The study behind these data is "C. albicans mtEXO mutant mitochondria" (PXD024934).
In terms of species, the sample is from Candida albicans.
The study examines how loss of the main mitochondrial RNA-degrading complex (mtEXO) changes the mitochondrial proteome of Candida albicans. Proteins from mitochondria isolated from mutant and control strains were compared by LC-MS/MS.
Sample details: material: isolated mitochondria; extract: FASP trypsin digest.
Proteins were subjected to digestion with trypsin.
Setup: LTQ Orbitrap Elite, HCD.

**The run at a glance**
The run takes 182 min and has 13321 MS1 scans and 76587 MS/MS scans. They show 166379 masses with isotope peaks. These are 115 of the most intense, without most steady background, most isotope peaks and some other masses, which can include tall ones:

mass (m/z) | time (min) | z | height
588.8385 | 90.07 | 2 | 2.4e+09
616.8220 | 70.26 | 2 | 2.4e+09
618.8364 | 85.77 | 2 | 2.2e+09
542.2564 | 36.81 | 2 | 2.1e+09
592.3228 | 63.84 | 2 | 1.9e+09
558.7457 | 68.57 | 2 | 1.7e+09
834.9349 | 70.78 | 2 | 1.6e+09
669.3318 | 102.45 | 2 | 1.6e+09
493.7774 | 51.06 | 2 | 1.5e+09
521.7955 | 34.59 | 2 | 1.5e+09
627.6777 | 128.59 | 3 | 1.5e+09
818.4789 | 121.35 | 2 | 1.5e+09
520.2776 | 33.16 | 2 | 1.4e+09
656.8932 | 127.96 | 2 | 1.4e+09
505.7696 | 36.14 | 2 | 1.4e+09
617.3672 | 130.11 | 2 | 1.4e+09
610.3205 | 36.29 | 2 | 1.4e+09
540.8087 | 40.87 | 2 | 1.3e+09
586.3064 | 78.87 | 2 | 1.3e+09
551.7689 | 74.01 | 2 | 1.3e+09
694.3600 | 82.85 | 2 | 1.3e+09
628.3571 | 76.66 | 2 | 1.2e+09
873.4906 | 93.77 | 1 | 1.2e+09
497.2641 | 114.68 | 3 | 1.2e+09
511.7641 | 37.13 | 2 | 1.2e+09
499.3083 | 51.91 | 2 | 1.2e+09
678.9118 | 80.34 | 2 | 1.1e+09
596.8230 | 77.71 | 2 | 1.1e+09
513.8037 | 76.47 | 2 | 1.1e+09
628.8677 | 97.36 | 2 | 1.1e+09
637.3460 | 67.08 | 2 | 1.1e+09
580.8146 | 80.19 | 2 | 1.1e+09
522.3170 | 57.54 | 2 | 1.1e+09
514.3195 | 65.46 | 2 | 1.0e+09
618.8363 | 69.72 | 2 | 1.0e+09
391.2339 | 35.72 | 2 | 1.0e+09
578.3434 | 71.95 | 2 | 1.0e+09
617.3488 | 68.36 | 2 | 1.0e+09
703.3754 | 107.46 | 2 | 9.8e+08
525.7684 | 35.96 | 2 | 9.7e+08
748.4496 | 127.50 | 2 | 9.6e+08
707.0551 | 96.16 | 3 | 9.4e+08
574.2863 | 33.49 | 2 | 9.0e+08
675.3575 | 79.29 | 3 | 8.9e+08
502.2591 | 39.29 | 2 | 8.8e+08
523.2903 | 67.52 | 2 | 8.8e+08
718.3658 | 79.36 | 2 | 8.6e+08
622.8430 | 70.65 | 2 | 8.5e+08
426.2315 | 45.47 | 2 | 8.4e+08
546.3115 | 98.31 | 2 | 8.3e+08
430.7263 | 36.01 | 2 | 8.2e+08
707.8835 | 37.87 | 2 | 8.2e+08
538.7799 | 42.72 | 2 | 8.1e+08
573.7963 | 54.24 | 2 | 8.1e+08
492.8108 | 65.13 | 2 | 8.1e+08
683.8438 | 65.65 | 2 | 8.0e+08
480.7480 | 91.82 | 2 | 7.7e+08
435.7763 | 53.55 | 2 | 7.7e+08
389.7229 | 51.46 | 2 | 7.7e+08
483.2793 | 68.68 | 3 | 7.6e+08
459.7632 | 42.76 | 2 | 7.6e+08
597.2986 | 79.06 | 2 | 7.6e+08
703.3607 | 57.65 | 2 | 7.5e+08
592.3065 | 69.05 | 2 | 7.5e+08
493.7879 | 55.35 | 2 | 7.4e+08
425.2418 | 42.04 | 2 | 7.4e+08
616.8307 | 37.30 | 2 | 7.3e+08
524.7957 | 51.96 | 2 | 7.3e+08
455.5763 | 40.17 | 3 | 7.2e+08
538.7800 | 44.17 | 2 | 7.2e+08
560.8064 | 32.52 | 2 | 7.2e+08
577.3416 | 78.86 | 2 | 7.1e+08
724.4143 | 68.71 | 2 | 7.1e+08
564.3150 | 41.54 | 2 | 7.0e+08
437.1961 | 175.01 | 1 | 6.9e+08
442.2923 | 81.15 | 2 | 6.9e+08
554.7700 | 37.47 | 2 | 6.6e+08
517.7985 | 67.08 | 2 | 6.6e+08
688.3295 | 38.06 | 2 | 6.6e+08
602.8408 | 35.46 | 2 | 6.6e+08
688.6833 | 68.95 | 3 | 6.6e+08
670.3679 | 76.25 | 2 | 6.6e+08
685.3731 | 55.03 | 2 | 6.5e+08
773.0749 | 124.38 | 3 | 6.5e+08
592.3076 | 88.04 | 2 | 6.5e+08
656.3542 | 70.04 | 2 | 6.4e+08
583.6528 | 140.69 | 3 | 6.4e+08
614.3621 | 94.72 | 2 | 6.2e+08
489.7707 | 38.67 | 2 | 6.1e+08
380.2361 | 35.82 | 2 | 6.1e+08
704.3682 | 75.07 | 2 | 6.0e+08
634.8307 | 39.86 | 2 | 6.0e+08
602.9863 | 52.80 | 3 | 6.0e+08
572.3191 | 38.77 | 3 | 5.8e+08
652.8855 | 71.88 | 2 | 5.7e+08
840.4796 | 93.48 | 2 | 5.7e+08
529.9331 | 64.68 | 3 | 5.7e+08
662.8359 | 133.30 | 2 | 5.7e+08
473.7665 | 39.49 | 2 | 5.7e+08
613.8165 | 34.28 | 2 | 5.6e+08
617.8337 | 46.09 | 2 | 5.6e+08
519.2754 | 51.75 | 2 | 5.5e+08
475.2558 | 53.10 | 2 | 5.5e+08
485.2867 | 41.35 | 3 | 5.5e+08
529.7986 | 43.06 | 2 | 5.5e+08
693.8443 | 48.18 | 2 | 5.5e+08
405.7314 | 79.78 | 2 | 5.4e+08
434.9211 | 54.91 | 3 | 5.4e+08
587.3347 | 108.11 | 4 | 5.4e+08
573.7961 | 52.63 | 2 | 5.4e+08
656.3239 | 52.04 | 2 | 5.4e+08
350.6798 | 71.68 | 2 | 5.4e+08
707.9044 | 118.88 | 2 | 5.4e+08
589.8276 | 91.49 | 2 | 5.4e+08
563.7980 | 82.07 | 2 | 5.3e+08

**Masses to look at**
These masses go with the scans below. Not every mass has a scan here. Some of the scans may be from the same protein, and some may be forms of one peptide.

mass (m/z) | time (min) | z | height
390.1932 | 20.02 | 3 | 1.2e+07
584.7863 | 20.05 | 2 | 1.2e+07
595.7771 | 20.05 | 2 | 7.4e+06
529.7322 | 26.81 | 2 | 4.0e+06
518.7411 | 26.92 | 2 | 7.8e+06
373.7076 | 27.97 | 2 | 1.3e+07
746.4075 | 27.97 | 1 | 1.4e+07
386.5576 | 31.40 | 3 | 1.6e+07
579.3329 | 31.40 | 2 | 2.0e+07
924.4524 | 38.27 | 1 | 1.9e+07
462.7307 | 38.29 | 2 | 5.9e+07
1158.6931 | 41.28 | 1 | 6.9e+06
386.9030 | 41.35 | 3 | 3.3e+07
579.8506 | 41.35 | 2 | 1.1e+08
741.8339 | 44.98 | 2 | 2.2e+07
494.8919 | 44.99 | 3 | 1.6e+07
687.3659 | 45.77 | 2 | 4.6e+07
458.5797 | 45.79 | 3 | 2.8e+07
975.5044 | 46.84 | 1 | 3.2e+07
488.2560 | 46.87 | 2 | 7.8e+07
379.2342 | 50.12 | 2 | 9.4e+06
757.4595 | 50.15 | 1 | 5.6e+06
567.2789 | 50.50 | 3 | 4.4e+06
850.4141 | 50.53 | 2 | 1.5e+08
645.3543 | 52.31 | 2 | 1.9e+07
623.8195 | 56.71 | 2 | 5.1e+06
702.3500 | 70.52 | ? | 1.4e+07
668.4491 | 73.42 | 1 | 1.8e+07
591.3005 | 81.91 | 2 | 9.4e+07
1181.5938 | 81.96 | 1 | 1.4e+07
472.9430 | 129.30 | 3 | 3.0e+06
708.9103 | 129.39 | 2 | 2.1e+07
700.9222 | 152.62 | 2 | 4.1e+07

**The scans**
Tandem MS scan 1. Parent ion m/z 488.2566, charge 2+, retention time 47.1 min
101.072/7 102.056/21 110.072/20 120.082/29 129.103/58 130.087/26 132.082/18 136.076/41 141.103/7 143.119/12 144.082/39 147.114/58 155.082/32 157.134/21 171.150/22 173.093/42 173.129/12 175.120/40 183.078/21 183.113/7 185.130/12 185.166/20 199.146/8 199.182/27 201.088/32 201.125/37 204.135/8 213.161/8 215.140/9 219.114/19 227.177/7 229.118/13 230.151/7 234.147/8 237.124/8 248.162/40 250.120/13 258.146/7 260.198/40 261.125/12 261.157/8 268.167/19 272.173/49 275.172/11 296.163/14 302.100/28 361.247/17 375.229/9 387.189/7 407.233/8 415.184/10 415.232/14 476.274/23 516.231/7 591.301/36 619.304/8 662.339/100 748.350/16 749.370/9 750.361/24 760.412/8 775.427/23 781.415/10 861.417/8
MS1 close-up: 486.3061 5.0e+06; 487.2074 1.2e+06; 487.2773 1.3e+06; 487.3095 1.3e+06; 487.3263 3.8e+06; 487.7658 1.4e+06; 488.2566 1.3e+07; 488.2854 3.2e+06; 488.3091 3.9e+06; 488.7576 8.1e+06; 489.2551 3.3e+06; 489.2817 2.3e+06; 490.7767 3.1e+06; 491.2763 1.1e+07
Top hit: EAIADDLTK
Confidence in the match: 99%
From: protein disulfide-isomerase (PDI1, A0A1D8PR99)
Identified fragments: 102.056 a1, 129.103 y1-H2O, 130.087 y1-NH3, 147.114 y1, 173.093 a2, 183.078 b2-H2O, 201.088 b2, 230.151 y2-H2O, 248.162 y2, 296.163 b3-H2O, 302.100 int(ADD), 361.247 y3, 415.184 int(IADD), 476.274 y4, 591.301 y5, 662.339 y6, 775.427 y7

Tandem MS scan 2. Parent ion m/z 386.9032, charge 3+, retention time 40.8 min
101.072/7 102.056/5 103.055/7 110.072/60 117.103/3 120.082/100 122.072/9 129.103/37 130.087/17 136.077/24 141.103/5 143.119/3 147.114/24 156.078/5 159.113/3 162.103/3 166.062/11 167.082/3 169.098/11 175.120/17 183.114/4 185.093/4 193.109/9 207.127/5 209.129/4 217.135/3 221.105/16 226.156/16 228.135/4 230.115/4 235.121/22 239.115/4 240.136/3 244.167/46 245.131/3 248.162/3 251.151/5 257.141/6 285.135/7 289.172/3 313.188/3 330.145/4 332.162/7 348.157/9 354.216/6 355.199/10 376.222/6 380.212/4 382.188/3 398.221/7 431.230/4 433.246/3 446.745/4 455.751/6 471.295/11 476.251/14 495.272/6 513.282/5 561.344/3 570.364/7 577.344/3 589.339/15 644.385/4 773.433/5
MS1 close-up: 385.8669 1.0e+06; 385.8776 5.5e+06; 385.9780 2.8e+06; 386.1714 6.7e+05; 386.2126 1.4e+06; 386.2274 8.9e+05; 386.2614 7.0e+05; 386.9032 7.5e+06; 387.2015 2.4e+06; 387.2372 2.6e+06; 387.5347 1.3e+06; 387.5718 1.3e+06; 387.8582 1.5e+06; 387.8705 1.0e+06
Top hit: KPSYLVVQPK
Confidence in the match: 99%
From: protein disulfide-isomerase (PDI1, A0A1D8PR99)
Identified fragments: 101.072 immonium Q, 129.103 y1-H2O, 130.087 y1-NH3, 136.077 immonium Y, 147.114 y1, 209.129 b2-NH3, 226.156 b2, 230.115 b4-NH3^2, 244.167 y2, 313.188 b3, 330.145 int(PSY-H2O), 348.157 int(PSY), 354.216 y3-H2O, 355.199 y3-NH3, 471.295 y4, 476.251 b4, 561.344 a5, 570.364 y5, 589.339 b5
Likely co-fragmented peptide: FPHFIHTQK, charge 3, m/z 385.54; its peaks: 245.131 b2, 376.222 y3, 382.188 b3, 513.282 y4, 773.433 y6

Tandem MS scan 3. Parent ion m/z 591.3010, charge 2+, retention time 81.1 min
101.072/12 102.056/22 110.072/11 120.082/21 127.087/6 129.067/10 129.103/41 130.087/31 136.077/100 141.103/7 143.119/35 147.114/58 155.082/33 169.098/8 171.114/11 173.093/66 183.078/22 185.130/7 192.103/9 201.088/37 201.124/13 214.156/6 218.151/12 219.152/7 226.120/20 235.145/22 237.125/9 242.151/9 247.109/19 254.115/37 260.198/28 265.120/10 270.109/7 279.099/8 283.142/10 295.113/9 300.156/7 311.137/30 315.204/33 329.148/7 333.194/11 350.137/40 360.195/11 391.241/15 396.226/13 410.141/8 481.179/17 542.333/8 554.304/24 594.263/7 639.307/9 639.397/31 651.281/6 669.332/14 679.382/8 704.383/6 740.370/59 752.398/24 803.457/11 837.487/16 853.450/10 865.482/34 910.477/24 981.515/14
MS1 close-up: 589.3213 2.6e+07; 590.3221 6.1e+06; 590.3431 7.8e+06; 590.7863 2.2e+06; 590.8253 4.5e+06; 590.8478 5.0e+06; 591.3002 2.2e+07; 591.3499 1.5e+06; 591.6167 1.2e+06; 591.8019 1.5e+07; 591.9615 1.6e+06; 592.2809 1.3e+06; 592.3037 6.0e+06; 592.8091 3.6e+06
Top hit: EAAGIADYMIK
Confidence in the match: 99%
From: protein disulfide-isomerase (PDI1, A0A1D8PR99)
Identified fragments: 101.072 int(AG-CO), 102.056 a1, 129.067 int(AG), 129.103 y1-H2O, 130.087 y1-NH3, 136.077 immonium Y, 143.119 int(GI-CO), 147.114 y1, 171.114 int(GI), 173.093 a2, 183.078 b2-H2O, 185.130 int(IA), 201.088 b2, 242.151 int(AGI), 254.115 b3-H2O, 260.198 y2, 279.099 int(DY), 295.113 int(YM), 300.156 int(IAD), 311.137 b4-H2O, 329.148 b4, 350.137 int(ADY), 391.241 y3, 410.141 int(DYM), 481.179 int(ADYM), 554.304 y4, 669.332 y5, 740.370 y6, 853.450 y7, 910.477 y8, 981.515 y9

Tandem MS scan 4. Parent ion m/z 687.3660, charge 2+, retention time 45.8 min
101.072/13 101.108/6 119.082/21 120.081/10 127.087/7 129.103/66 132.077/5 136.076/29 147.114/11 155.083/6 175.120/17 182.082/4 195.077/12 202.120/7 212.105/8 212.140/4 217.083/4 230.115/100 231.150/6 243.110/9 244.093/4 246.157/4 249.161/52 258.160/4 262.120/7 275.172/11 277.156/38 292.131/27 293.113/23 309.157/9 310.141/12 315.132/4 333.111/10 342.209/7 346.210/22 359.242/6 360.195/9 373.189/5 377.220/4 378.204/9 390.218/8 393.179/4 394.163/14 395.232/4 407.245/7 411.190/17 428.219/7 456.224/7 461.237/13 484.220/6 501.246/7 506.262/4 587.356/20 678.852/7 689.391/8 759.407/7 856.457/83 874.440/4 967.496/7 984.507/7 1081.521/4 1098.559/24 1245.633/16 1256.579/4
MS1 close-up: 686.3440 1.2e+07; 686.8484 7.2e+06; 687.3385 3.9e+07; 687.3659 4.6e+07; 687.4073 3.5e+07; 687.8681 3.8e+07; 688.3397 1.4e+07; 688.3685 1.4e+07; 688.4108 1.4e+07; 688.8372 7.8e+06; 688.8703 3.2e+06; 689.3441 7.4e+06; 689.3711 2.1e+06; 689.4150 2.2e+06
Top hit: KFNQPGDVEIAR
Confidence in the match: 99%
From: Trans-hexaprenyltranstransferase (CAALFM_CR00570WA, A0A1D8PRR4)
Identified fragments: 101.072 immonium Q, 101.108 a1, 120.081 immonium F, 175.120 y1, 246.157 y2, 258.160 b2-H2O, 359.242 y3, 373.189 b3-NH3, 390.218 b3, 501.246 b4-NH3, 587.356 y5, 678.852 precursor-NH3^2, 759.407 y7, 856.457 y8, 967.496 y9-NH3, 984.507 y9, 1081.521 y10-NH3, 1098.559 y10, 1245.633 y11

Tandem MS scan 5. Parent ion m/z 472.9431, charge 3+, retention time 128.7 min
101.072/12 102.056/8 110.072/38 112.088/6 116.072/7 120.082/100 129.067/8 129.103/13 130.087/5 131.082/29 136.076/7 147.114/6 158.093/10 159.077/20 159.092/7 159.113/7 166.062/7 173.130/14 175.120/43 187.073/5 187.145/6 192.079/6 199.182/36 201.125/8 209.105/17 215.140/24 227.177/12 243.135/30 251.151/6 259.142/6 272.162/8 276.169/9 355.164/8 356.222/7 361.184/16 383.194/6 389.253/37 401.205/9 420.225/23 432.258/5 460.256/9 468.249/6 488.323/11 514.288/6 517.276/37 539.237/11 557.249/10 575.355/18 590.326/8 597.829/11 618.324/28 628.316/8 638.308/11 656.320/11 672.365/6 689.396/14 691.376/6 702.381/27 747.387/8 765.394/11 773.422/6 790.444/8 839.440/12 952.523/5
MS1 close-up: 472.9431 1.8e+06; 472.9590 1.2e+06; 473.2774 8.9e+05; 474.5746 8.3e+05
Top hit: SALELLTNSVLTR
Confidence in the match: 99%
From: Trans-hexaprenyltranstransferase (CAALFM_CR00570WA, A0A1D8PRR4)
Identified fragments: 102.056 immonium E, 112.088 immonium R-NH3, 131.082 a2, 158.093 y1-NH3, 159.077 b2, 175.120 y1, 259.142 y2-NH3, 272.162 b3, 276.169 y2, 356.222 int(LEL), 383.194 b4-H2O, 389.253 y3, 401.205 b4, 488.323 y4, 514.288 b5, 575.355 y5, 672.365 y6-NH3, 689.396 y6, 773.422 y7-NH3, 790.444 y7

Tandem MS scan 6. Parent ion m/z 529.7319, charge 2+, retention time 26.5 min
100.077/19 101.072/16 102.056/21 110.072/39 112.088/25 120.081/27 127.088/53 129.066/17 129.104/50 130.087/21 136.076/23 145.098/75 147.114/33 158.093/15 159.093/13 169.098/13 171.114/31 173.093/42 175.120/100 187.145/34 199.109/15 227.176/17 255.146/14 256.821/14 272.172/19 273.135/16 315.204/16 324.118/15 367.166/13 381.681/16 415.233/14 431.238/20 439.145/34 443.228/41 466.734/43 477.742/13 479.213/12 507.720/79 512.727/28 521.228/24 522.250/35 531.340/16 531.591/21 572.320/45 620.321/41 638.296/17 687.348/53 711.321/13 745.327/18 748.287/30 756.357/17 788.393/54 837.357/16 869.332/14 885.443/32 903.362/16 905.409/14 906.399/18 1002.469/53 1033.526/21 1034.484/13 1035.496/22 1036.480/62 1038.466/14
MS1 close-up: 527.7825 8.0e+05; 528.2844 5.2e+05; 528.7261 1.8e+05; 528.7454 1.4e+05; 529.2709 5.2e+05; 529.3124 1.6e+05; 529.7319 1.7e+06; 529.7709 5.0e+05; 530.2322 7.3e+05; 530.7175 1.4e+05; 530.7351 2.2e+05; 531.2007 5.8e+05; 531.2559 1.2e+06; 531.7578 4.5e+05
Top hit: TAEDYQGPR + a sodium ion in place of a proton (+21.982 Da) (site open)
Confidence in the match: 90%
From: protein disulfide-isomerase (PDI1, A0A1D8PR99)
Identified fragments: 101.072 immonium Q, 112.088 immonium R-NH3, 136.076 immonium Y, 145.098 a2, 158.093 y1-NH3, 173.093 b2, 175.120 y1, 255.146 y2-NH3, 272.172 y2, 324.118 b3, 439.145 b4, 479.213 y8^2, 620.321 y5

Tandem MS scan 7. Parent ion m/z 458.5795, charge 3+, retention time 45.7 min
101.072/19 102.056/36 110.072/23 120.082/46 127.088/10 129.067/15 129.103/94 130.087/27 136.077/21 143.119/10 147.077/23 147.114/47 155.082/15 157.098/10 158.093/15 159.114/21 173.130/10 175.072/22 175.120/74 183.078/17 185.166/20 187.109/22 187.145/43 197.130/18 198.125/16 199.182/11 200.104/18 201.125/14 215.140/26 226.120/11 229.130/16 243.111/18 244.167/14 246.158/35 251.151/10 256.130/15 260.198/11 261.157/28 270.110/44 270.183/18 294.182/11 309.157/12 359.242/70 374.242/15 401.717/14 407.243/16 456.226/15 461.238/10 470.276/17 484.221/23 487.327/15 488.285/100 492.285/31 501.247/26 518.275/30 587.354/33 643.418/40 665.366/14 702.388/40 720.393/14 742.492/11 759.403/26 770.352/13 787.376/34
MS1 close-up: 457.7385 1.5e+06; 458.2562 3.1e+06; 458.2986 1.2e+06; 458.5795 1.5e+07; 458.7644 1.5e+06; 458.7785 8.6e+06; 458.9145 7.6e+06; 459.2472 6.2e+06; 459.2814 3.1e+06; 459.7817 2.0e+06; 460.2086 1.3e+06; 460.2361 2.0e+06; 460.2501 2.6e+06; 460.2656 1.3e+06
The same neutral mass as scan 4, at another charge and at about the same time. Shared peaks include that scan's y1, y2, y3, y5 and y7.
Top hit: KFNQPGDVEIAR
Confidence in the match: 99%
From: Trans-hexaprenyltranstransferase (CAALFM_CR00570WA, A0A1D8PRR4)
Identified fragments: 101.072 immonium Q, 102.056 immonium E, 120.082 immonium F, 158.093 y1-NH3, 175.120 y1, 229.130 y2-NH3, 246.158 y2, 270.110 int(PGD), 294.182 y5^2, 359.242 y3, 470.276 y4-H2O, 488.285 y4, 501.247 b4-NH3, 518.275 b4, 587.354 y5, 702.388 y6, 759.403 y7, 770.352 b7-NH3, 787.376 b7

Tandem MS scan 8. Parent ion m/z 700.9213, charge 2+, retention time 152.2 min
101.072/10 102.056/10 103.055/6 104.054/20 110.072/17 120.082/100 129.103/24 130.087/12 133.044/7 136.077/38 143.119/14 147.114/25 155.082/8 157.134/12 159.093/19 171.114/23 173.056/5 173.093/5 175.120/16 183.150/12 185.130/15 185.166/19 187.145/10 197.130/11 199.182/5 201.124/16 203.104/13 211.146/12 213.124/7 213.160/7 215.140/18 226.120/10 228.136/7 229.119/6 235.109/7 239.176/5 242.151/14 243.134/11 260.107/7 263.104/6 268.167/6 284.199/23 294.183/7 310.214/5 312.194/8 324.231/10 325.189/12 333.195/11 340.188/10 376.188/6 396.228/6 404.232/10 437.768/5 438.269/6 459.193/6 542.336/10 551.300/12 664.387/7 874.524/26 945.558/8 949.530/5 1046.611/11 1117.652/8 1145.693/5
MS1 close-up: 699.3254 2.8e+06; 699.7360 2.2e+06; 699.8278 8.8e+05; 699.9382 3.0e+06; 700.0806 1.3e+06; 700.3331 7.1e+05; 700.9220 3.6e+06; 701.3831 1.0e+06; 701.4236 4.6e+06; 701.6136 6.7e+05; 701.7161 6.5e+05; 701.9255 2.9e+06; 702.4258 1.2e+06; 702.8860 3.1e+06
Top hit: LGLATAPILFAWK
Confidence in the match: 99%
From: Trans-hexaprenyltranstransferase (CAALFM_CR00570WA, A0A1D8PRR4)
Identified fragments: 120.082 immonium F, 129.103 y1-H2O, 130.087 y1-NH3, 143.119 a2, 147.114 y1, 159.093 immonium W, 171.114 b2, 242.151 int(GLA), 284.199 b3, 324.231 int(PIL), 333.195 y2, 404.232 y3, 437.768 y7^2, 542.336 int(PILFA), 551.300 y4, 664.387 y5, 874.524 y7, 945.558 y8, 1046.611 y9, 1117.652 y10

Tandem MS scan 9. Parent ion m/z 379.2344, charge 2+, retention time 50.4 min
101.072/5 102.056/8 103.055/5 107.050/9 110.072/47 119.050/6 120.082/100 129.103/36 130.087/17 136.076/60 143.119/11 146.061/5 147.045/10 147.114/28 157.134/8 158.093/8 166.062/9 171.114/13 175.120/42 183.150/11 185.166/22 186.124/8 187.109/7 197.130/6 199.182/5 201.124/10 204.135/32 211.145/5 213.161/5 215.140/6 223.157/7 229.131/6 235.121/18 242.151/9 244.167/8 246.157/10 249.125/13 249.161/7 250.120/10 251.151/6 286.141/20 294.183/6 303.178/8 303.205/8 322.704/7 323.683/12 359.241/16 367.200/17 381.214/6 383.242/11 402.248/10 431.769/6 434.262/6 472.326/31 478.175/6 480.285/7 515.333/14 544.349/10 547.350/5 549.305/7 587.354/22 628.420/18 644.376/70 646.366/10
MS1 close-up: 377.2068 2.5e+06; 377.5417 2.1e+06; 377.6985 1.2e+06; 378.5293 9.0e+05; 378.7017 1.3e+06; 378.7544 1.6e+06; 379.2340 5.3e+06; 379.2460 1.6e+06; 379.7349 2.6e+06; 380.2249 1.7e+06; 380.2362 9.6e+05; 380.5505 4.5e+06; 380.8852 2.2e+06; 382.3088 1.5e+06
Top hit: LGDLIAR
Confidence in the match: 99%
From: Trans-hexaprenyltranstransferase (CAALFM_CR00570WA, A0A1D8PRR4)
Identified fragments: 143.119 a2, 158.093 y1-NH3, 171.114 b2, 175.120 y1, 229.131 y2-NH3, 246.157 y2, 286.141 b3, 294.183 y5^2, 359.241 y3, 381.214 b4-H2O, 472.326 y4, 587.354 y5, 644.376 y6

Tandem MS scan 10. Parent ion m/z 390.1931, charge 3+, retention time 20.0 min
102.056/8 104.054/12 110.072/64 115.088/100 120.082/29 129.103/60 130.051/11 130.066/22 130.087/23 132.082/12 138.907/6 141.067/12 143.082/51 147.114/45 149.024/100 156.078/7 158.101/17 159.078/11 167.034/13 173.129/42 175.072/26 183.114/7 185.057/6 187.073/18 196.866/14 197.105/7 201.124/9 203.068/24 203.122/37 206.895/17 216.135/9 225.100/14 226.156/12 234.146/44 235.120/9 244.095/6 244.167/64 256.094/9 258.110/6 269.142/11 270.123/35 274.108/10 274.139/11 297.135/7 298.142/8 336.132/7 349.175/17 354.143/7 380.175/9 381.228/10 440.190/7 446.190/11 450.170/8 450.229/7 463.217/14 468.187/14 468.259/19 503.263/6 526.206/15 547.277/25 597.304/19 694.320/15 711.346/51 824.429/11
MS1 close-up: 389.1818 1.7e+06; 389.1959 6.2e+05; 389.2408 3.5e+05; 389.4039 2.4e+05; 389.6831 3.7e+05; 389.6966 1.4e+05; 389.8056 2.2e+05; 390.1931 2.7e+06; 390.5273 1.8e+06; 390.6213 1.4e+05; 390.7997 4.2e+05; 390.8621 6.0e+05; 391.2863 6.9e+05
Top hit: AADSLNESHPK
Confidence in the match: 99%
From: protein disulfide-isomerase (PDI1, A0A1D8PR99)
Identified fragments: 102.056 immonium E, 110.072 immonium H, 115.088 a2, 129.103 y1-H2O, 130.087 y1-NH3, 143.082 b2, 147.114 y1, 226.156 y2-H2O, 244.167 y2, 258.110 b3, 336.132 int(ESH-H2O), 354.143 int(ESH), 381.228 y3, 468.187 int(NESH), 468.259 y4, 597.304 y5, 694.320 y6-NH3, 711.346 y6, 824.429 y7

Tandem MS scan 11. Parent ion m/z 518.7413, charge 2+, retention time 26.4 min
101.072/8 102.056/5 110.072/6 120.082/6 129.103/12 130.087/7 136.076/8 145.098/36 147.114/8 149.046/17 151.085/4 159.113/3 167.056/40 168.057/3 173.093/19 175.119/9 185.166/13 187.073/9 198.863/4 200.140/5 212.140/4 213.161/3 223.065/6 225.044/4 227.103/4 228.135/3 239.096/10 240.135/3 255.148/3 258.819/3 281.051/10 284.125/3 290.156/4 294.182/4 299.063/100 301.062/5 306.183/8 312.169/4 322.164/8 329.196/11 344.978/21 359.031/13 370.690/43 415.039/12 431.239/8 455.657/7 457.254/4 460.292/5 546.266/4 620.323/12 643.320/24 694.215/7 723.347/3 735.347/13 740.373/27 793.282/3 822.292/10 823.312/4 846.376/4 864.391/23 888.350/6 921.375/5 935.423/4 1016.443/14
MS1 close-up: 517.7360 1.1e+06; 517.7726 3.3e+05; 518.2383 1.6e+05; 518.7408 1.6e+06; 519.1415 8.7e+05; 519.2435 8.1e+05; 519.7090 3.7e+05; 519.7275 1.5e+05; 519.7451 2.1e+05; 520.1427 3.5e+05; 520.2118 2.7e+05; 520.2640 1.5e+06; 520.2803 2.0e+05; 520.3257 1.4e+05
Relative to scan 6, the neutral mass is about 21.98 Da lighter. Recurring here: scan 6's b2, y1 and y5.
Top hit: TAEDYQGPR
Confidence in the match: 99%
From: protein disulfide-isomerase (PDI1, A0A1D8PR99)
Identified fragments: 101.072 immonium Q, 102.056 immonium E, 136.076 immonium Y, 145.098 a2, 173.093 b2, 175.119 y1, 255.148 y2-NH3, 284.125 b3-H2O, 312.169 y3-NH3, 329.196 y3, 457.254 y4, 620.323 y5, 735.347 y6, 846.376 y7-H2O, 864.391 y7, 935.423 y8

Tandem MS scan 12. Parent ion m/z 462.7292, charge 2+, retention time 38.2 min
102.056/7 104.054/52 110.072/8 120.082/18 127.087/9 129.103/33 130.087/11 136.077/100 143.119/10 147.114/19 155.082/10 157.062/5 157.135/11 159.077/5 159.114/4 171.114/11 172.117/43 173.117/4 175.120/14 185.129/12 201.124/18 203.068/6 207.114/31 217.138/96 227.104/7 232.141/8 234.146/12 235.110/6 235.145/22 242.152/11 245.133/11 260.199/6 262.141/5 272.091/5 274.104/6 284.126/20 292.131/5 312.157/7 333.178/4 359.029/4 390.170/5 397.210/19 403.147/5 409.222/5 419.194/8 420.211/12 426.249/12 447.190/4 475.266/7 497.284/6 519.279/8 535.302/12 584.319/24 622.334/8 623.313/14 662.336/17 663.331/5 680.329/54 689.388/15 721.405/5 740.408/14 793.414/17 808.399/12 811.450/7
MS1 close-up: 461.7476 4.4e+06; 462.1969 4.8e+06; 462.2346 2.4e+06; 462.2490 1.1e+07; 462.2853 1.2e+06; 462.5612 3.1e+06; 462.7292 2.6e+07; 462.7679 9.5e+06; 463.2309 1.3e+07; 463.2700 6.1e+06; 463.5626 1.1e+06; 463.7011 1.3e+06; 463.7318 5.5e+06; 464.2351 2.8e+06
Top hit: MLGPEYSK
Confidence in the match: 99%
From: protein disulfide-isomerase (PDI1, A0A1D8PR99)
Identified fragments: 102.056 immonium E, 104.054 immonium M, 127.087 int(GP-CO), 129.103 y1-H2O, 130.087 y1-NH3, 136.077 immonium Y, 143.119 int(LG-CO), 147.114 y1, 155.082 int(GP), 171.114 int(LG), 217.138 a2, 227.104 int(PE), 234.146 y2, 245.133 b2, 284.126 int(GPE), 312.157 y5^2, 390.170 int(PEY), 397.210 y3, 447.190 int(GPEY), 623.313 y5, 680.329 y6, 793.414 y7

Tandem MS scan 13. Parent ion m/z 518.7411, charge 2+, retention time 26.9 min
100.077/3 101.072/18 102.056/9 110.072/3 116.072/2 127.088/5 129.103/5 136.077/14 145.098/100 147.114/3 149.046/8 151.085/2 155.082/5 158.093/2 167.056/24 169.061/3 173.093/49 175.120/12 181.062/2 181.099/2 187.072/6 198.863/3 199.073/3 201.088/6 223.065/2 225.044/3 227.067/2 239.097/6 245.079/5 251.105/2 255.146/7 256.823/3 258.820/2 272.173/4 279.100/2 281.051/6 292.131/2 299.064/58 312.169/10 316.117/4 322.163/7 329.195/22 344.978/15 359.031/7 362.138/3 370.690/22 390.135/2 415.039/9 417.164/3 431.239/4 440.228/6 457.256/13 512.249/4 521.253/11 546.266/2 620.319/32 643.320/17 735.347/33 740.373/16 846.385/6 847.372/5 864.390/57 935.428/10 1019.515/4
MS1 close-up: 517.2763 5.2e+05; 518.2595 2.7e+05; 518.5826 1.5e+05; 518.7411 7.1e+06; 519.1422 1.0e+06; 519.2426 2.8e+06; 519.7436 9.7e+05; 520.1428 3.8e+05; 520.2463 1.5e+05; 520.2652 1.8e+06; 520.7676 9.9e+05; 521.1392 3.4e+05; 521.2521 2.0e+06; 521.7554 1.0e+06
The same precursor as scan 11. Shared peaks include that scan's b2, y1, y3, y4, y5, y6, y7 and y8.
Top hit: TAEDYQGPR
Confidence in the match: 99%
From: protein disulfide-isomerase (PDI1, A0A1D8PR99)
Identified fragments: 101.072 immonium Q, 102.056 immonium E, 136.077 immonium Y, 145.098 a2, 155.082 b2-H2O, 158.093 y1-NH3, 173.093 b2, 175.120 y1, 201.088 int(AE), 227.067 int(ED-H2O), 245.079 int(ED), 251.105 int(DY-CO), 255.146 y2-NH3, 272.173 y2, 279.100 int(DY), 292.131 int(YQ), 312.169 y3-NH3, 316.117 int(AED), 329.195 y3, 417.164 b4, 440.228 y4-NH3, 457.256 y4, 620.319 y5, 735.347 y6, 846.385 y7-H2O, 864.390 y7, 935.428 y8

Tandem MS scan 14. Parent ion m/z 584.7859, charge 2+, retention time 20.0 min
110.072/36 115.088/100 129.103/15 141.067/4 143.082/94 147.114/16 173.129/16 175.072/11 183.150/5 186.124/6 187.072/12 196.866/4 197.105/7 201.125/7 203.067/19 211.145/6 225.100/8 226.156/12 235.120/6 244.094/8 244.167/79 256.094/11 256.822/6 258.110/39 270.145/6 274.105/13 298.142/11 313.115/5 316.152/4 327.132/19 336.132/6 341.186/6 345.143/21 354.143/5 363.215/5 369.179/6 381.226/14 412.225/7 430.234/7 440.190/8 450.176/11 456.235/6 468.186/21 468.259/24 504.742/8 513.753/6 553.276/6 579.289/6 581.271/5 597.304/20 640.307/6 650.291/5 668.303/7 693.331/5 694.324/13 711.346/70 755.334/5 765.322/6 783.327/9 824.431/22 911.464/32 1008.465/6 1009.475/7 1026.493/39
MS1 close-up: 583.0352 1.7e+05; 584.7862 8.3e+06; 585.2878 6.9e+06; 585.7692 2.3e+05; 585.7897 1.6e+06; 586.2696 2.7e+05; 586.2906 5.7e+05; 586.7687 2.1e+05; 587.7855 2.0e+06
The same neutral mass as scan 10, in a different charge state and at about the same time. Recurring here: scan 10's b3, y1, y2, y3, y4, y5, y6 and y7.
Top hit: AADSLNESHPK
Confidence in the match: 99%
From: protein disulfide-isomerase (PDI1, A0A1D8PR99)
Identified fragments: 110.072 immonium H, 115.088 a2, 129.103 y1-H2O, 143.082 b2, 147.114 y1, 173.129 int(SL-CO), 175.072 int(DS-CO), 187.072 int(AD), 197.105 int(SH-CO), 201.125 int(SL), 203.067 int(DS), 225.100 int(SH), 226.156 y2-H2O, 235.120 int(HP), 244.094 int(NE), 244.167 y2, 256.094 int(ADS-H2O), 258.110 b3, 274.105 int(ADS), 298.142 int(DSL-H2O), 316.152 int(DSL), 327.132 b4-H2O, 336.132 int(ESH-H2O), 345.143 b4, 354.143 int(ESH), 363.215 y3-H2O, 381.226 y3, 456.235 y8^2, 468.186 int(NESH), 468.259 y4, 504.742 y9-H2O^2, 513.753 y9^2, 579.289 y5-H2O, 597.304 y5, 693.331 y6-H2O, 694.324 y6-NH3, 711.346 y6, 824.431 y7, 911.464 y8, 1026.493 y9

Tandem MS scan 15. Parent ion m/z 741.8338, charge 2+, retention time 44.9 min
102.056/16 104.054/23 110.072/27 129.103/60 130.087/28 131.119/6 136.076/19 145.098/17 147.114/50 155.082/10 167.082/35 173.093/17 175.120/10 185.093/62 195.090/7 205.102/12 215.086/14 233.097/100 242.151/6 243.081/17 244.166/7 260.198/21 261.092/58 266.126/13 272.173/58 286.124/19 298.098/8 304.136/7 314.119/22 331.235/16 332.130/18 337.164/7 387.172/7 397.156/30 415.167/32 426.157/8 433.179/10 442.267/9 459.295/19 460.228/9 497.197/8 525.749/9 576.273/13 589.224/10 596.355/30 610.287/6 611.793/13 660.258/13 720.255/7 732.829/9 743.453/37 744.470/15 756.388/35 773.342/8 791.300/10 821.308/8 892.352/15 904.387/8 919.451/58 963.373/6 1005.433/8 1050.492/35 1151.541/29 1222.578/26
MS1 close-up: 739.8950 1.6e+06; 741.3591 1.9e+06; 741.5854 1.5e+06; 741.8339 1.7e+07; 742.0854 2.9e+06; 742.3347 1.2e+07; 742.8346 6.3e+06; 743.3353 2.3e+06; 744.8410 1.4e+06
Top hit: EMATMYC[Carbamidomethyl]HQALK
Confidence in the match: 99%
From: Trans-hexaprenyltranstransferase (CAALFM_CR00570WA, A0A1D8PRR4)
Identified fragments: 102.056 a1, 104.054 immonium M, 110.072 immonium H, 129.103 y1-H2O, 130.087 y1-NH3, 136.076 immonium Y, 145.098 int(AT-CO), 147.114 y1, 155.082 int(AT-H2O), 173.093 int(AT), 233.097 a2, 243.081 b2-H2O, 260.198 y2, 261.092 b2, 266.126 int(HQ), 298.098 int(C[Carbamidomethyl]H), 304.136 a3, 314.119 b3-H2O, 331.235 y3, 332.130 b3, 337.164 int(HQA), 415.167 b4-H2O, 426.157 int(C[Carbamidomethyl]HQ), 433.179 b4, 442.267 y4-NH3, 459.295 y4, 460.228 y7^2, 497.197 int(C[Carbamidomethyl]HQA), 525.749 y8^2, 576.273 y9^2, 589.224 int(YC[Carbamidomethyl]HQ), 596.355 y5, 611.793 y10^2, 732.829 precursor-H2O^2, 756.388 y6, 919.451 y7, 1050.492 y8, 1151.541 y9, 1222.578 y10

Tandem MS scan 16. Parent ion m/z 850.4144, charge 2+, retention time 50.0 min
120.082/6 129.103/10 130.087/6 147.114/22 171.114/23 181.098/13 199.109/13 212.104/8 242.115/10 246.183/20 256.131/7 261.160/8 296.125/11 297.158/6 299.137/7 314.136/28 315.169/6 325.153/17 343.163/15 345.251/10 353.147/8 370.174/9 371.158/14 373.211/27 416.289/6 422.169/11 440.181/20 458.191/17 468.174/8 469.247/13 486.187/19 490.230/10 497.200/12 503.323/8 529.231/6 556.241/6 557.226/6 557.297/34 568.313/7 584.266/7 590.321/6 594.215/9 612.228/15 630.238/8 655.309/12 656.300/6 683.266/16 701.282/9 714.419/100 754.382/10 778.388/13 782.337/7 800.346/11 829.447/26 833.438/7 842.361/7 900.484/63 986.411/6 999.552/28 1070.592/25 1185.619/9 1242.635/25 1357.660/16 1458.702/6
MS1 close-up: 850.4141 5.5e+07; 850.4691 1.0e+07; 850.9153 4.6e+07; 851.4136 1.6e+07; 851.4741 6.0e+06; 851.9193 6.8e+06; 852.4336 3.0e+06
Top hit: SGPTDGDAVADPNSAVVK
Confidence in the match: 99%
From: protein disulfide-isomerase (PDI1, A0A1D8PR99)
Identified fragments: 129.103 y1-H2O, 130.087 y1-NH3, 147.114 y1, 171.114 int(AV), 181.098 int(PT-H2O), 199.109 int(PT), 212.104 int(PN), 242.115 b3, 246.183 y2, 256.131 int(GPT), 296.125 int(PTD-H2O), 299.137 int(PNS), 314.136 int(PTD), 315.169 a4, 325.153 b4-H2O, 343.163 b4, 345.251 y3, 370.174 int(PNSA), 371.158 int(GPTD), 416.289 y4, 440.181 b5-H2O, 458.191 b5, 469.247 int(PNSAV), 486.187 int(PTDGD), 497.200 b6-H2O, 503.323 y5, 557.226 int(PTDGDA), 568.313 int(PNSAVV), 612.228 b7-H2O, 630.238 b7, 683.266 b8-H2O, 701.282 b8, 714.419 y7, 778.388 y16^2, 782.337 b9-H2O, 800.346 b9, 829.447 y8, 900.484 y9, 986.411 b11, 999.552 y10, 1070.592 y11, 1185.619 y12, 1242.635 y13, 1357.660 y14

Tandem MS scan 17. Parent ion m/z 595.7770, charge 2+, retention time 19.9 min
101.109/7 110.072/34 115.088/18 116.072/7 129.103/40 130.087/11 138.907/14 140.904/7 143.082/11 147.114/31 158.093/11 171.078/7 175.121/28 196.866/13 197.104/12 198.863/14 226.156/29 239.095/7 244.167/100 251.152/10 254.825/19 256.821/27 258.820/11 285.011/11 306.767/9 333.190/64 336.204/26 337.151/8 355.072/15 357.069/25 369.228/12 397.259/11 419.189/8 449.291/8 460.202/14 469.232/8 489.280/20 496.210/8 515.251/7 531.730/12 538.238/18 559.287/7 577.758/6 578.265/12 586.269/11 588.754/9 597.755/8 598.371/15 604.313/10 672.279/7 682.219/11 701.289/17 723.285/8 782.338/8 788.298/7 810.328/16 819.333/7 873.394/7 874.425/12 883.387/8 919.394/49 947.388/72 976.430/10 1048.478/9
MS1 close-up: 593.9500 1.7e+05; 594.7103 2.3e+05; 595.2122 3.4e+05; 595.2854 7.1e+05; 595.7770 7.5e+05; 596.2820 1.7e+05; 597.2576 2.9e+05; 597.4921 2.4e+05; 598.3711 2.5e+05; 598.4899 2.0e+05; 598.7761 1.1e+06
Relative to scan 10, this peptide measures about 21.98 Da heavier. The peaks in common include scan 10's b2, y1 and y2.
Top hit: AADSLNESHPK with a sodium ion in place of a proton (+21.982 Da) (unlocalised)
Confidence in the match: 90%
From: protein disulfide-isomerase (PDI1, A0A1D8PR99)
Identified fragments: 101.109 immonium K, 110.072 immonium H, 115.088 a2, 129.103 y1-H2O, 130.087 y1-NH3, 143.082 b2, 147.114 y1, 226.156 y2-H2O, 244.167 y2, 782.338 a8, 810.328 b8, 919.394 a9, 947.388 b9, 1048.478 y9

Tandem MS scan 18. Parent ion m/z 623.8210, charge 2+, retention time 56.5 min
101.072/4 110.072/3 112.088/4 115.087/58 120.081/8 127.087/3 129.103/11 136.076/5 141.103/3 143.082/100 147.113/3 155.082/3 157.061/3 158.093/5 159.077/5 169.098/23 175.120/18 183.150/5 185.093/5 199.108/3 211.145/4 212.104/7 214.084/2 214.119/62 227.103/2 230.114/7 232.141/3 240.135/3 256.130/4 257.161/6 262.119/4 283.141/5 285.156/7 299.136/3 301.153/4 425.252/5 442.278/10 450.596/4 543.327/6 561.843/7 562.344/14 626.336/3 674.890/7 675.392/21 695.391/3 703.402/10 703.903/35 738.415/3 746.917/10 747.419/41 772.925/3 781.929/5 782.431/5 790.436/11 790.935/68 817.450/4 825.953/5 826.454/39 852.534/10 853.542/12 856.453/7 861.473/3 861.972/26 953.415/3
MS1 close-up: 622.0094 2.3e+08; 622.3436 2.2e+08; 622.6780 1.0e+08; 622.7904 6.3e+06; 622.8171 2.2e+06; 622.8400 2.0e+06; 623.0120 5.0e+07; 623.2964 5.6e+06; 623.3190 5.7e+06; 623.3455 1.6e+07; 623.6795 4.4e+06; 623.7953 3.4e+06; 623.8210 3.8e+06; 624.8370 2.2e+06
Top hit: no peptide assigned

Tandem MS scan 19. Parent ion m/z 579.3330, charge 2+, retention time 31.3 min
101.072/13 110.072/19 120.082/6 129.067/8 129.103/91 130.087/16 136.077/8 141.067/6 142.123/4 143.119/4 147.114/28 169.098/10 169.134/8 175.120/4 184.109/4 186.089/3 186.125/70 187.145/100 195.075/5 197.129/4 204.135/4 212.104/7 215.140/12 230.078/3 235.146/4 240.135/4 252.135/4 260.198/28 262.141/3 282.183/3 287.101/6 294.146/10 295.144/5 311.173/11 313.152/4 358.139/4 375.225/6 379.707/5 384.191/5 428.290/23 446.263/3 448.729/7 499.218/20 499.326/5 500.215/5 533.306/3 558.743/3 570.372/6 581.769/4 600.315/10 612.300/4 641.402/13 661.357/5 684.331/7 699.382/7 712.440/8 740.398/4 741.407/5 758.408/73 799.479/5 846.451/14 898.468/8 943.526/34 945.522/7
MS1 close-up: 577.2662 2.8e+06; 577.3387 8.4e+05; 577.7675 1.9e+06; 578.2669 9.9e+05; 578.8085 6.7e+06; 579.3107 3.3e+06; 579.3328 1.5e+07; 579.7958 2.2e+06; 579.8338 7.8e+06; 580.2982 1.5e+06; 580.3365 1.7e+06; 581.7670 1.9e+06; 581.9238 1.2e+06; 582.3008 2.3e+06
Top hit: TIGKPSQADLK
Confidence in the match: 99%
From: Trans-hexaprenyltranstransferase (CAALFM_CR00570WA, A0A1D8PRR4)
Identified fragments: 101.072 immonium Q, 129.103 y1-H2O, 130.087 y1-NH3, 147.114 y1, 187.145 a2, 197.129 b2-H2O, 215.140 b2, 260.198 y2, 295.144 int(PSQ-H2O), 313.152 int(PSQ), 375.225 y3, 379.707 y7^2, 384.191 int(PSQA), 446.263 y4, 499.218 int(PSQAD), 612.300 int(PSQADL), 661.357 y6, 740.398 y7-H2O, 758.408 y7, 898.468 b9, 943.526 y9
Likely co-fragmented peptide: NPVFVSHTAGK, charge 2, m/z 578.81; its peaks: 204.135 y2, 212.104 b2, 311.173 b3, 600.315 y6, 699.382 y7, 846.451 y8, 945.522 y9

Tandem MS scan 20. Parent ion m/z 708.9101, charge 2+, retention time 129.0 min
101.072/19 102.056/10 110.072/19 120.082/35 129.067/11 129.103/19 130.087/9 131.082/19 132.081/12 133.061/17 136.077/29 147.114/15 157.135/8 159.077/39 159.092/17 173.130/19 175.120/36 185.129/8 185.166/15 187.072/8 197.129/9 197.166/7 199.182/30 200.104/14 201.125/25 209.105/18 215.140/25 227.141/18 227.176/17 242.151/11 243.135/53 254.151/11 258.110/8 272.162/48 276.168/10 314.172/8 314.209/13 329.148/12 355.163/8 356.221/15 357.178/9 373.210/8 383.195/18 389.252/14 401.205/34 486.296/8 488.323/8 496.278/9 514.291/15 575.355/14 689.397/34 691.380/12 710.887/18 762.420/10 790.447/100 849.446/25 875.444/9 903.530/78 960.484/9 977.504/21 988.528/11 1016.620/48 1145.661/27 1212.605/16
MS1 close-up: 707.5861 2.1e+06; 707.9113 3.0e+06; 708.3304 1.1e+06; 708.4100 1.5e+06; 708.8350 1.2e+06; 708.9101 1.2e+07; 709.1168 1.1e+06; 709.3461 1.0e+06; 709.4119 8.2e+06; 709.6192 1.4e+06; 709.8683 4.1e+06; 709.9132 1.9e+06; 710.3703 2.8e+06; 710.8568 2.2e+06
The same neutral mass as scan 5, at another charge and at about the same time. The peaks in common include scan 5's b5, y1, y2, y3, y4, y5, y6 and y7.
Top hit: SALELLTNSVLTR
Confidence in the match: 99%
From: Trans-hexaprenyltranstransferase (CAALFM_CR00570WA, A0A1D8PRR4)
Identified fragments: 102.056 immonium E, 131.082 a2, 157.135 int(AL-CO), 159.077 b2, 175.120 y1, 185.129 int(AL), 197.129 int(LT-H2O), 199.182 int(LL-CO), 215.140 int(LT), 227.176 int(LL), 243.135 int(LE), 254.151 b3-H2O, 272.162 b3, 276.168 y2, 314.172 int(ALE), 314.209 int(VLT), 356.221 int(LEL), 373.210 a4, 383.195 b4-H2O, 389.252 y3, 401.205 b4, 486.296 a5, 488.323 y4, 496.278 b5-H2O, 514.291 b5, 575.355 y5, 689.397 y6, 790.447 y7, 903.530 y8, 1016.620 y9, 1145.661 y10
Likely co-fragmented peptide: AGAELQSATSAAVSR, charge 2, m/z 709.87; its peaks: 129.067 b2, 200.104 b3, 329.148 b4, 691.380 y7, 762.420 y8, 849.446 y9, 977.504 y10

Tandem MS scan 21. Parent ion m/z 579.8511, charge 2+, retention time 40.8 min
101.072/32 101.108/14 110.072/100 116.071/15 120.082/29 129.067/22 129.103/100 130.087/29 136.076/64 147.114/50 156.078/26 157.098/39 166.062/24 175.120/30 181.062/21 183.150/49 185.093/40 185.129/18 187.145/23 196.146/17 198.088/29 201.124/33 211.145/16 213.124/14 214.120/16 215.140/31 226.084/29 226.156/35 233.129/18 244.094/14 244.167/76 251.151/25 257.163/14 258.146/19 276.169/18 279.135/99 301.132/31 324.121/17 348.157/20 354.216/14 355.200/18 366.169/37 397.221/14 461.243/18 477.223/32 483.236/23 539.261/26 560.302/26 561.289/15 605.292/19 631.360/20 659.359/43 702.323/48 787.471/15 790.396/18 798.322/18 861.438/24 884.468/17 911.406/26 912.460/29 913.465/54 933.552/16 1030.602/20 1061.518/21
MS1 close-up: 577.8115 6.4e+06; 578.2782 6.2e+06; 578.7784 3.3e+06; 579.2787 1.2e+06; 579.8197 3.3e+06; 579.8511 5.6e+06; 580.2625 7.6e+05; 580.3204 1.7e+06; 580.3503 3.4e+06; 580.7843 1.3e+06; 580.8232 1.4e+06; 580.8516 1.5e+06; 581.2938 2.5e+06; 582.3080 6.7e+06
The same neutral mass as scan 2, in a different charge state and at about the same time. The peaks in common include that scan's b2, y1 and y2.
Top hit: KPSYLVVQPK
Confidence in the match: 99%
From: protein disulfide-isomerase (PDI1, A0A1D8PR99)
Identified fragments: 101.072 immonium Q, 101.108 a1, 129.103 y1-H2O, 130.087 y1-NH3, 136.076 immonium Y, 147.114 y1, 226.156 b2, 244.167 y2, 354.216 y3-H2O, 355.200 y3-NH3, 787.471 b7, 933.552 y8, 1030.602 y9

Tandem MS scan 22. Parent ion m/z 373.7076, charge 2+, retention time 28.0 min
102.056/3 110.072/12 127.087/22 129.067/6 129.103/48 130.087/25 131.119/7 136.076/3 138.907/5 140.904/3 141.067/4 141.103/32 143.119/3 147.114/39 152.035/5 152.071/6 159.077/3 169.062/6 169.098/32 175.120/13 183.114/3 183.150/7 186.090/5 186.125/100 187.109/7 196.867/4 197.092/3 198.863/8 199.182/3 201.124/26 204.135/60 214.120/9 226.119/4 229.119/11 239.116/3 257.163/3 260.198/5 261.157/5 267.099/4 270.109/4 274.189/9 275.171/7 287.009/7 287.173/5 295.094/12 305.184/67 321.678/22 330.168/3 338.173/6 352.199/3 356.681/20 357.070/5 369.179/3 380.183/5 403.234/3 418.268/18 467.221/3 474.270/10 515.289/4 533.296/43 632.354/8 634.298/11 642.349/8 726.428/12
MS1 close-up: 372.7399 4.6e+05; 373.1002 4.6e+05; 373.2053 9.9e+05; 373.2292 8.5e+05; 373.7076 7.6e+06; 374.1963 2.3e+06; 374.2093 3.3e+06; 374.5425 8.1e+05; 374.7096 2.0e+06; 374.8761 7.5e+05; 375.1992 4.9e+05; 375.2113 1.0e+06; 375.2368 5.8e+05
Top hit: NVDITGK
Confidence in the match: 99%
From: protein disulfide-isomerase (PDI1, A0A1D8PR99)
Identified fragments: 129.103 y1-H2O, 130.087 y1-NH3, 141.067 int(TG-H2O), 147.114 y1, 159.077 int(TG), 186.125 a2, 187.109 y2-NH3, 197.092 b2-NH3, 201.124 y4-NH3^2, 204.135 y2, 214.120 b2, 229.119 int(DI), 287.173 y3-H2O, 305.184 y3, 330.168 int(DIT), 418.268 y4, 515.289 y5-H2O, 533.296 y5

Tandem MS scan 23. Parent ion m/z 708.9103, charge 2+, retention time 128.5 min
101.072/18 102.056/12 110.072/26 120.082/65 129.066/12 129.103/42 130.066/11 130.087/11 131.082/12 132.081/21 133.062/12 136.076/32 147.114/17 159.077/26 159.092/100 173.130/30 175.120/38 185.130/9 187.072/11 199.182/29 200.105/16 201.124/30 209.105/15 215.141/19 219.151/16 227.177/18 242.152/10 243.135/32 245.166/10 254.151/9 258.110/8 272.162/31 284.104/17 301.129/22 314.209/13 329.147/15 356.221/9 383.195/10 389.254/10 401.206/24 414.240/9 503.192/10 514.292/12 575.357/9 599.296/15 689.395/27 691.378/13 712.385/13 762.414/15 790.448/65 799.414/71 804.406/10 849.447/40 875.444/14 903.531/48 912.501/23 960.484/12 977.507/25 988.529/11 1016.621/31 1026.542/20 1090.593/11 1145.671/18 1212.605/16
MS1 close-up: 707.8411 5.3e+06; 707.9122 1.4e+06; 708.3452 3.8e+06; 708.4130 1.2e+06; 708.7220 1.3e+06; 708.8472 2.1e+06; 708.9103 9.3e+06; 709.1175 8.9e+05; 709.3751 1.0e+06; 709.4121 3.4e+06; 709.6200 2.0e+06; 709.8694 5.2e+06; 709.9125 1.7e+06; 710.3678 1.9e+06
The same precursor as scan 20. The peaks in common include scan 20's y1, y3, y5, y6, y7, y8, y9 and y10.
Top hit: SALELLTNSVLTR
Confidence in the match: 99%
From: Trans-hexaprenyltranstransferase (CAALFM_CR00570WA, A0A1D8PRR4)
Identified fragments: 102.056 immonium E, 131.082 a2, 159.077 b2, 175.120 y1, 254.151 b3-H2O, 272.162 b3, 314.209 int(VLT), 356.221 int(LEL), 383.195 b4-H2O, 389.254 y3, 401.206 b4, 414.240 int(NSVL), 514.292 b5, 575.357 y5, 689.395 y6, 790.448 y7, 903.531 y8, 1016.621 y9, 1145.671 y10
Likely co-fragmented peptide: AGAELQSATSAAVSR, charge 2, m/z 709.87; its peaks: 129.066 b2, 200.105 b3, 329.147 b4, 691.378 y7, 762.414 y8, 849.447 y9, 977.507 y10, 1090.593 y11

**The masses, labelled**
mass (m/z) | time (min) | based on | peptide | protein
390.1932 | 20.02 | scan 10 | AADSLNESHPK | PDI1
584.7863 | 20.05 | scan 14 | AADSLNESHPK | PDI1
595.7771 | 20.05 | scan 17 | AADSLNESHPK and a sodium ion in place of a proton (+21.982 Da), position not fixed by the fragments | PDI1
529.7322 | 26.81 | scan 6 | TAEDYQGPR and a sodium ion in place of a proton (+21.982 Da), position not fixed by the fragments | PDI1
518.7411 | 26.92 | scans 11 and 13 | TAEDYQGPR | PDI1
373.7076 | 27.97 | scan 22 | NVDITGK | PDI1
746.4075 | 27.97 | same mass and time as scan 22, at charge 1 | NVDITGK | PDI1
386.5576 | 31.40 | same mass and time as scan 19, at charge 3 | TIGKPSQADLK | Trans-hexaprenyltranstransferase (A0A1D8PRR4)
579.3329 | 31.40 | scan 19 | TIGKPSQADLK | Trans-hexaprenyltranstransferase (A0A1D8PRR4)
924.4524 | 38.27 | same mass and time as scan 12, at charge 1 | MLGPEYSK | PDI1
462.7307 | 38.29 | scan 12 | MLGPEYSK | PDI1
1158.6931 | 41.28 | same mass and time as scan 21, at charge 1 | KPSYLVVQPK | PDI1
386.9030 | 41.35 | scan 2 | KPSYLVVQPK | PDI1
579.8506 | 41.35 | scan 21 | KPSYLVVQPK | PDI1
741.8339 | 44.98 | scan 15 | EMATMYC[Carbamidomethyl]HQALK | Trans-hexaprenyltranstransferase (A0A1D8PRR4)
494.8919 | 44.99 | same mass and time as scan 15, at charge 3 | EMATMYC[Carbamidomethyl]HQALK | Trans-hexaprenyltranstransferase (A0A1D8PRR4)
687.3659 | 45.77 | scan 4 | KFNQPGDVEIAR | Trans-hexaprenyltranstransferase (A0A1D8PRR4)
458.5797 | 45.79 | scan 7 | KFNQPGDVEIAR | Trans-hexaprenyltranstransferase (A0A1D8PRR4)
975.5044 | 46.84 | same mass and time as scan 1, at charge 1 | EAIADDLTK | PDI1
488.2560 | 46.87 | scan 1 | EAIADDLTK | PDI1
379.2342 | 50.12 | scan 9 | LGDLIAR | Trans-hexaprenyltranstransferase (A0A1D8PRR4)
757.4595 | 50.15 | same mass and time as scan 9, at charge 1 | LGDLIAR | Trans-hexaprenyltranstransferase (A0A1D8PRR4)
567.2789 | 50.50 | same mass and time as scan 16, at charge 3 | SGPTDGDAVADPNSAVVK | PDI1
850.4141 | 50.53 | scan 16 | SGPTDGDAVADPNSAVVK | PDI1
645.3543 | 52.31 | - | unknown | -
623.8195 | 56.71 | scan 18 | unknown | -
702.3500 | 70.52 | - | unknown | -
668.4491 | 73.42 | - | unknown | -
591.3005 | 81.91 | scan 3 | EAAGIADYMIK | PDI1
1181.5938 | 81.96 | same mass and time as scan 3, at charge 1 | EAAGIADYMIK | PDI1
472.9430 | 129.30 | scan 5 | SALELLTNSVLTR | Trans-hexaprenyltranstransferase (A0A1D8PRR4)
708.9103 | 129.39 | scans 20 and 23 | SALELLTNSVLTR | Trans-hexaprenyltranstransferase (A0A1D8PRR4)
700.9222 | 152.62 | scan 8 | LGLATAPILFAWK | Trans-hexaprenyltranstransferase (A0A1D8PRR4)

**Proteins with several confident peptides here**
- Scans 1, 2, 3, 6, 10, 11, 12, 13, 14, 16, 17, 21 and 22: 8 peptides of protein disulfide-isomerase (PDI1, A0A1D8PR99). These scans cover residues 24-41, 71-89, 125-144, 215-231 and 291-299 of its 559 residues.
- Scans 4, 5, 7, 8, 9, 15, 19, 20 and 23: 6 peptides of Trans-hexaprenyltranstransferase (CAALFM_CR00570WA, A0A1D8PRR4). These scans cover residues 413-436, 441-459, 473-484 and 496-508 of its 510 residues.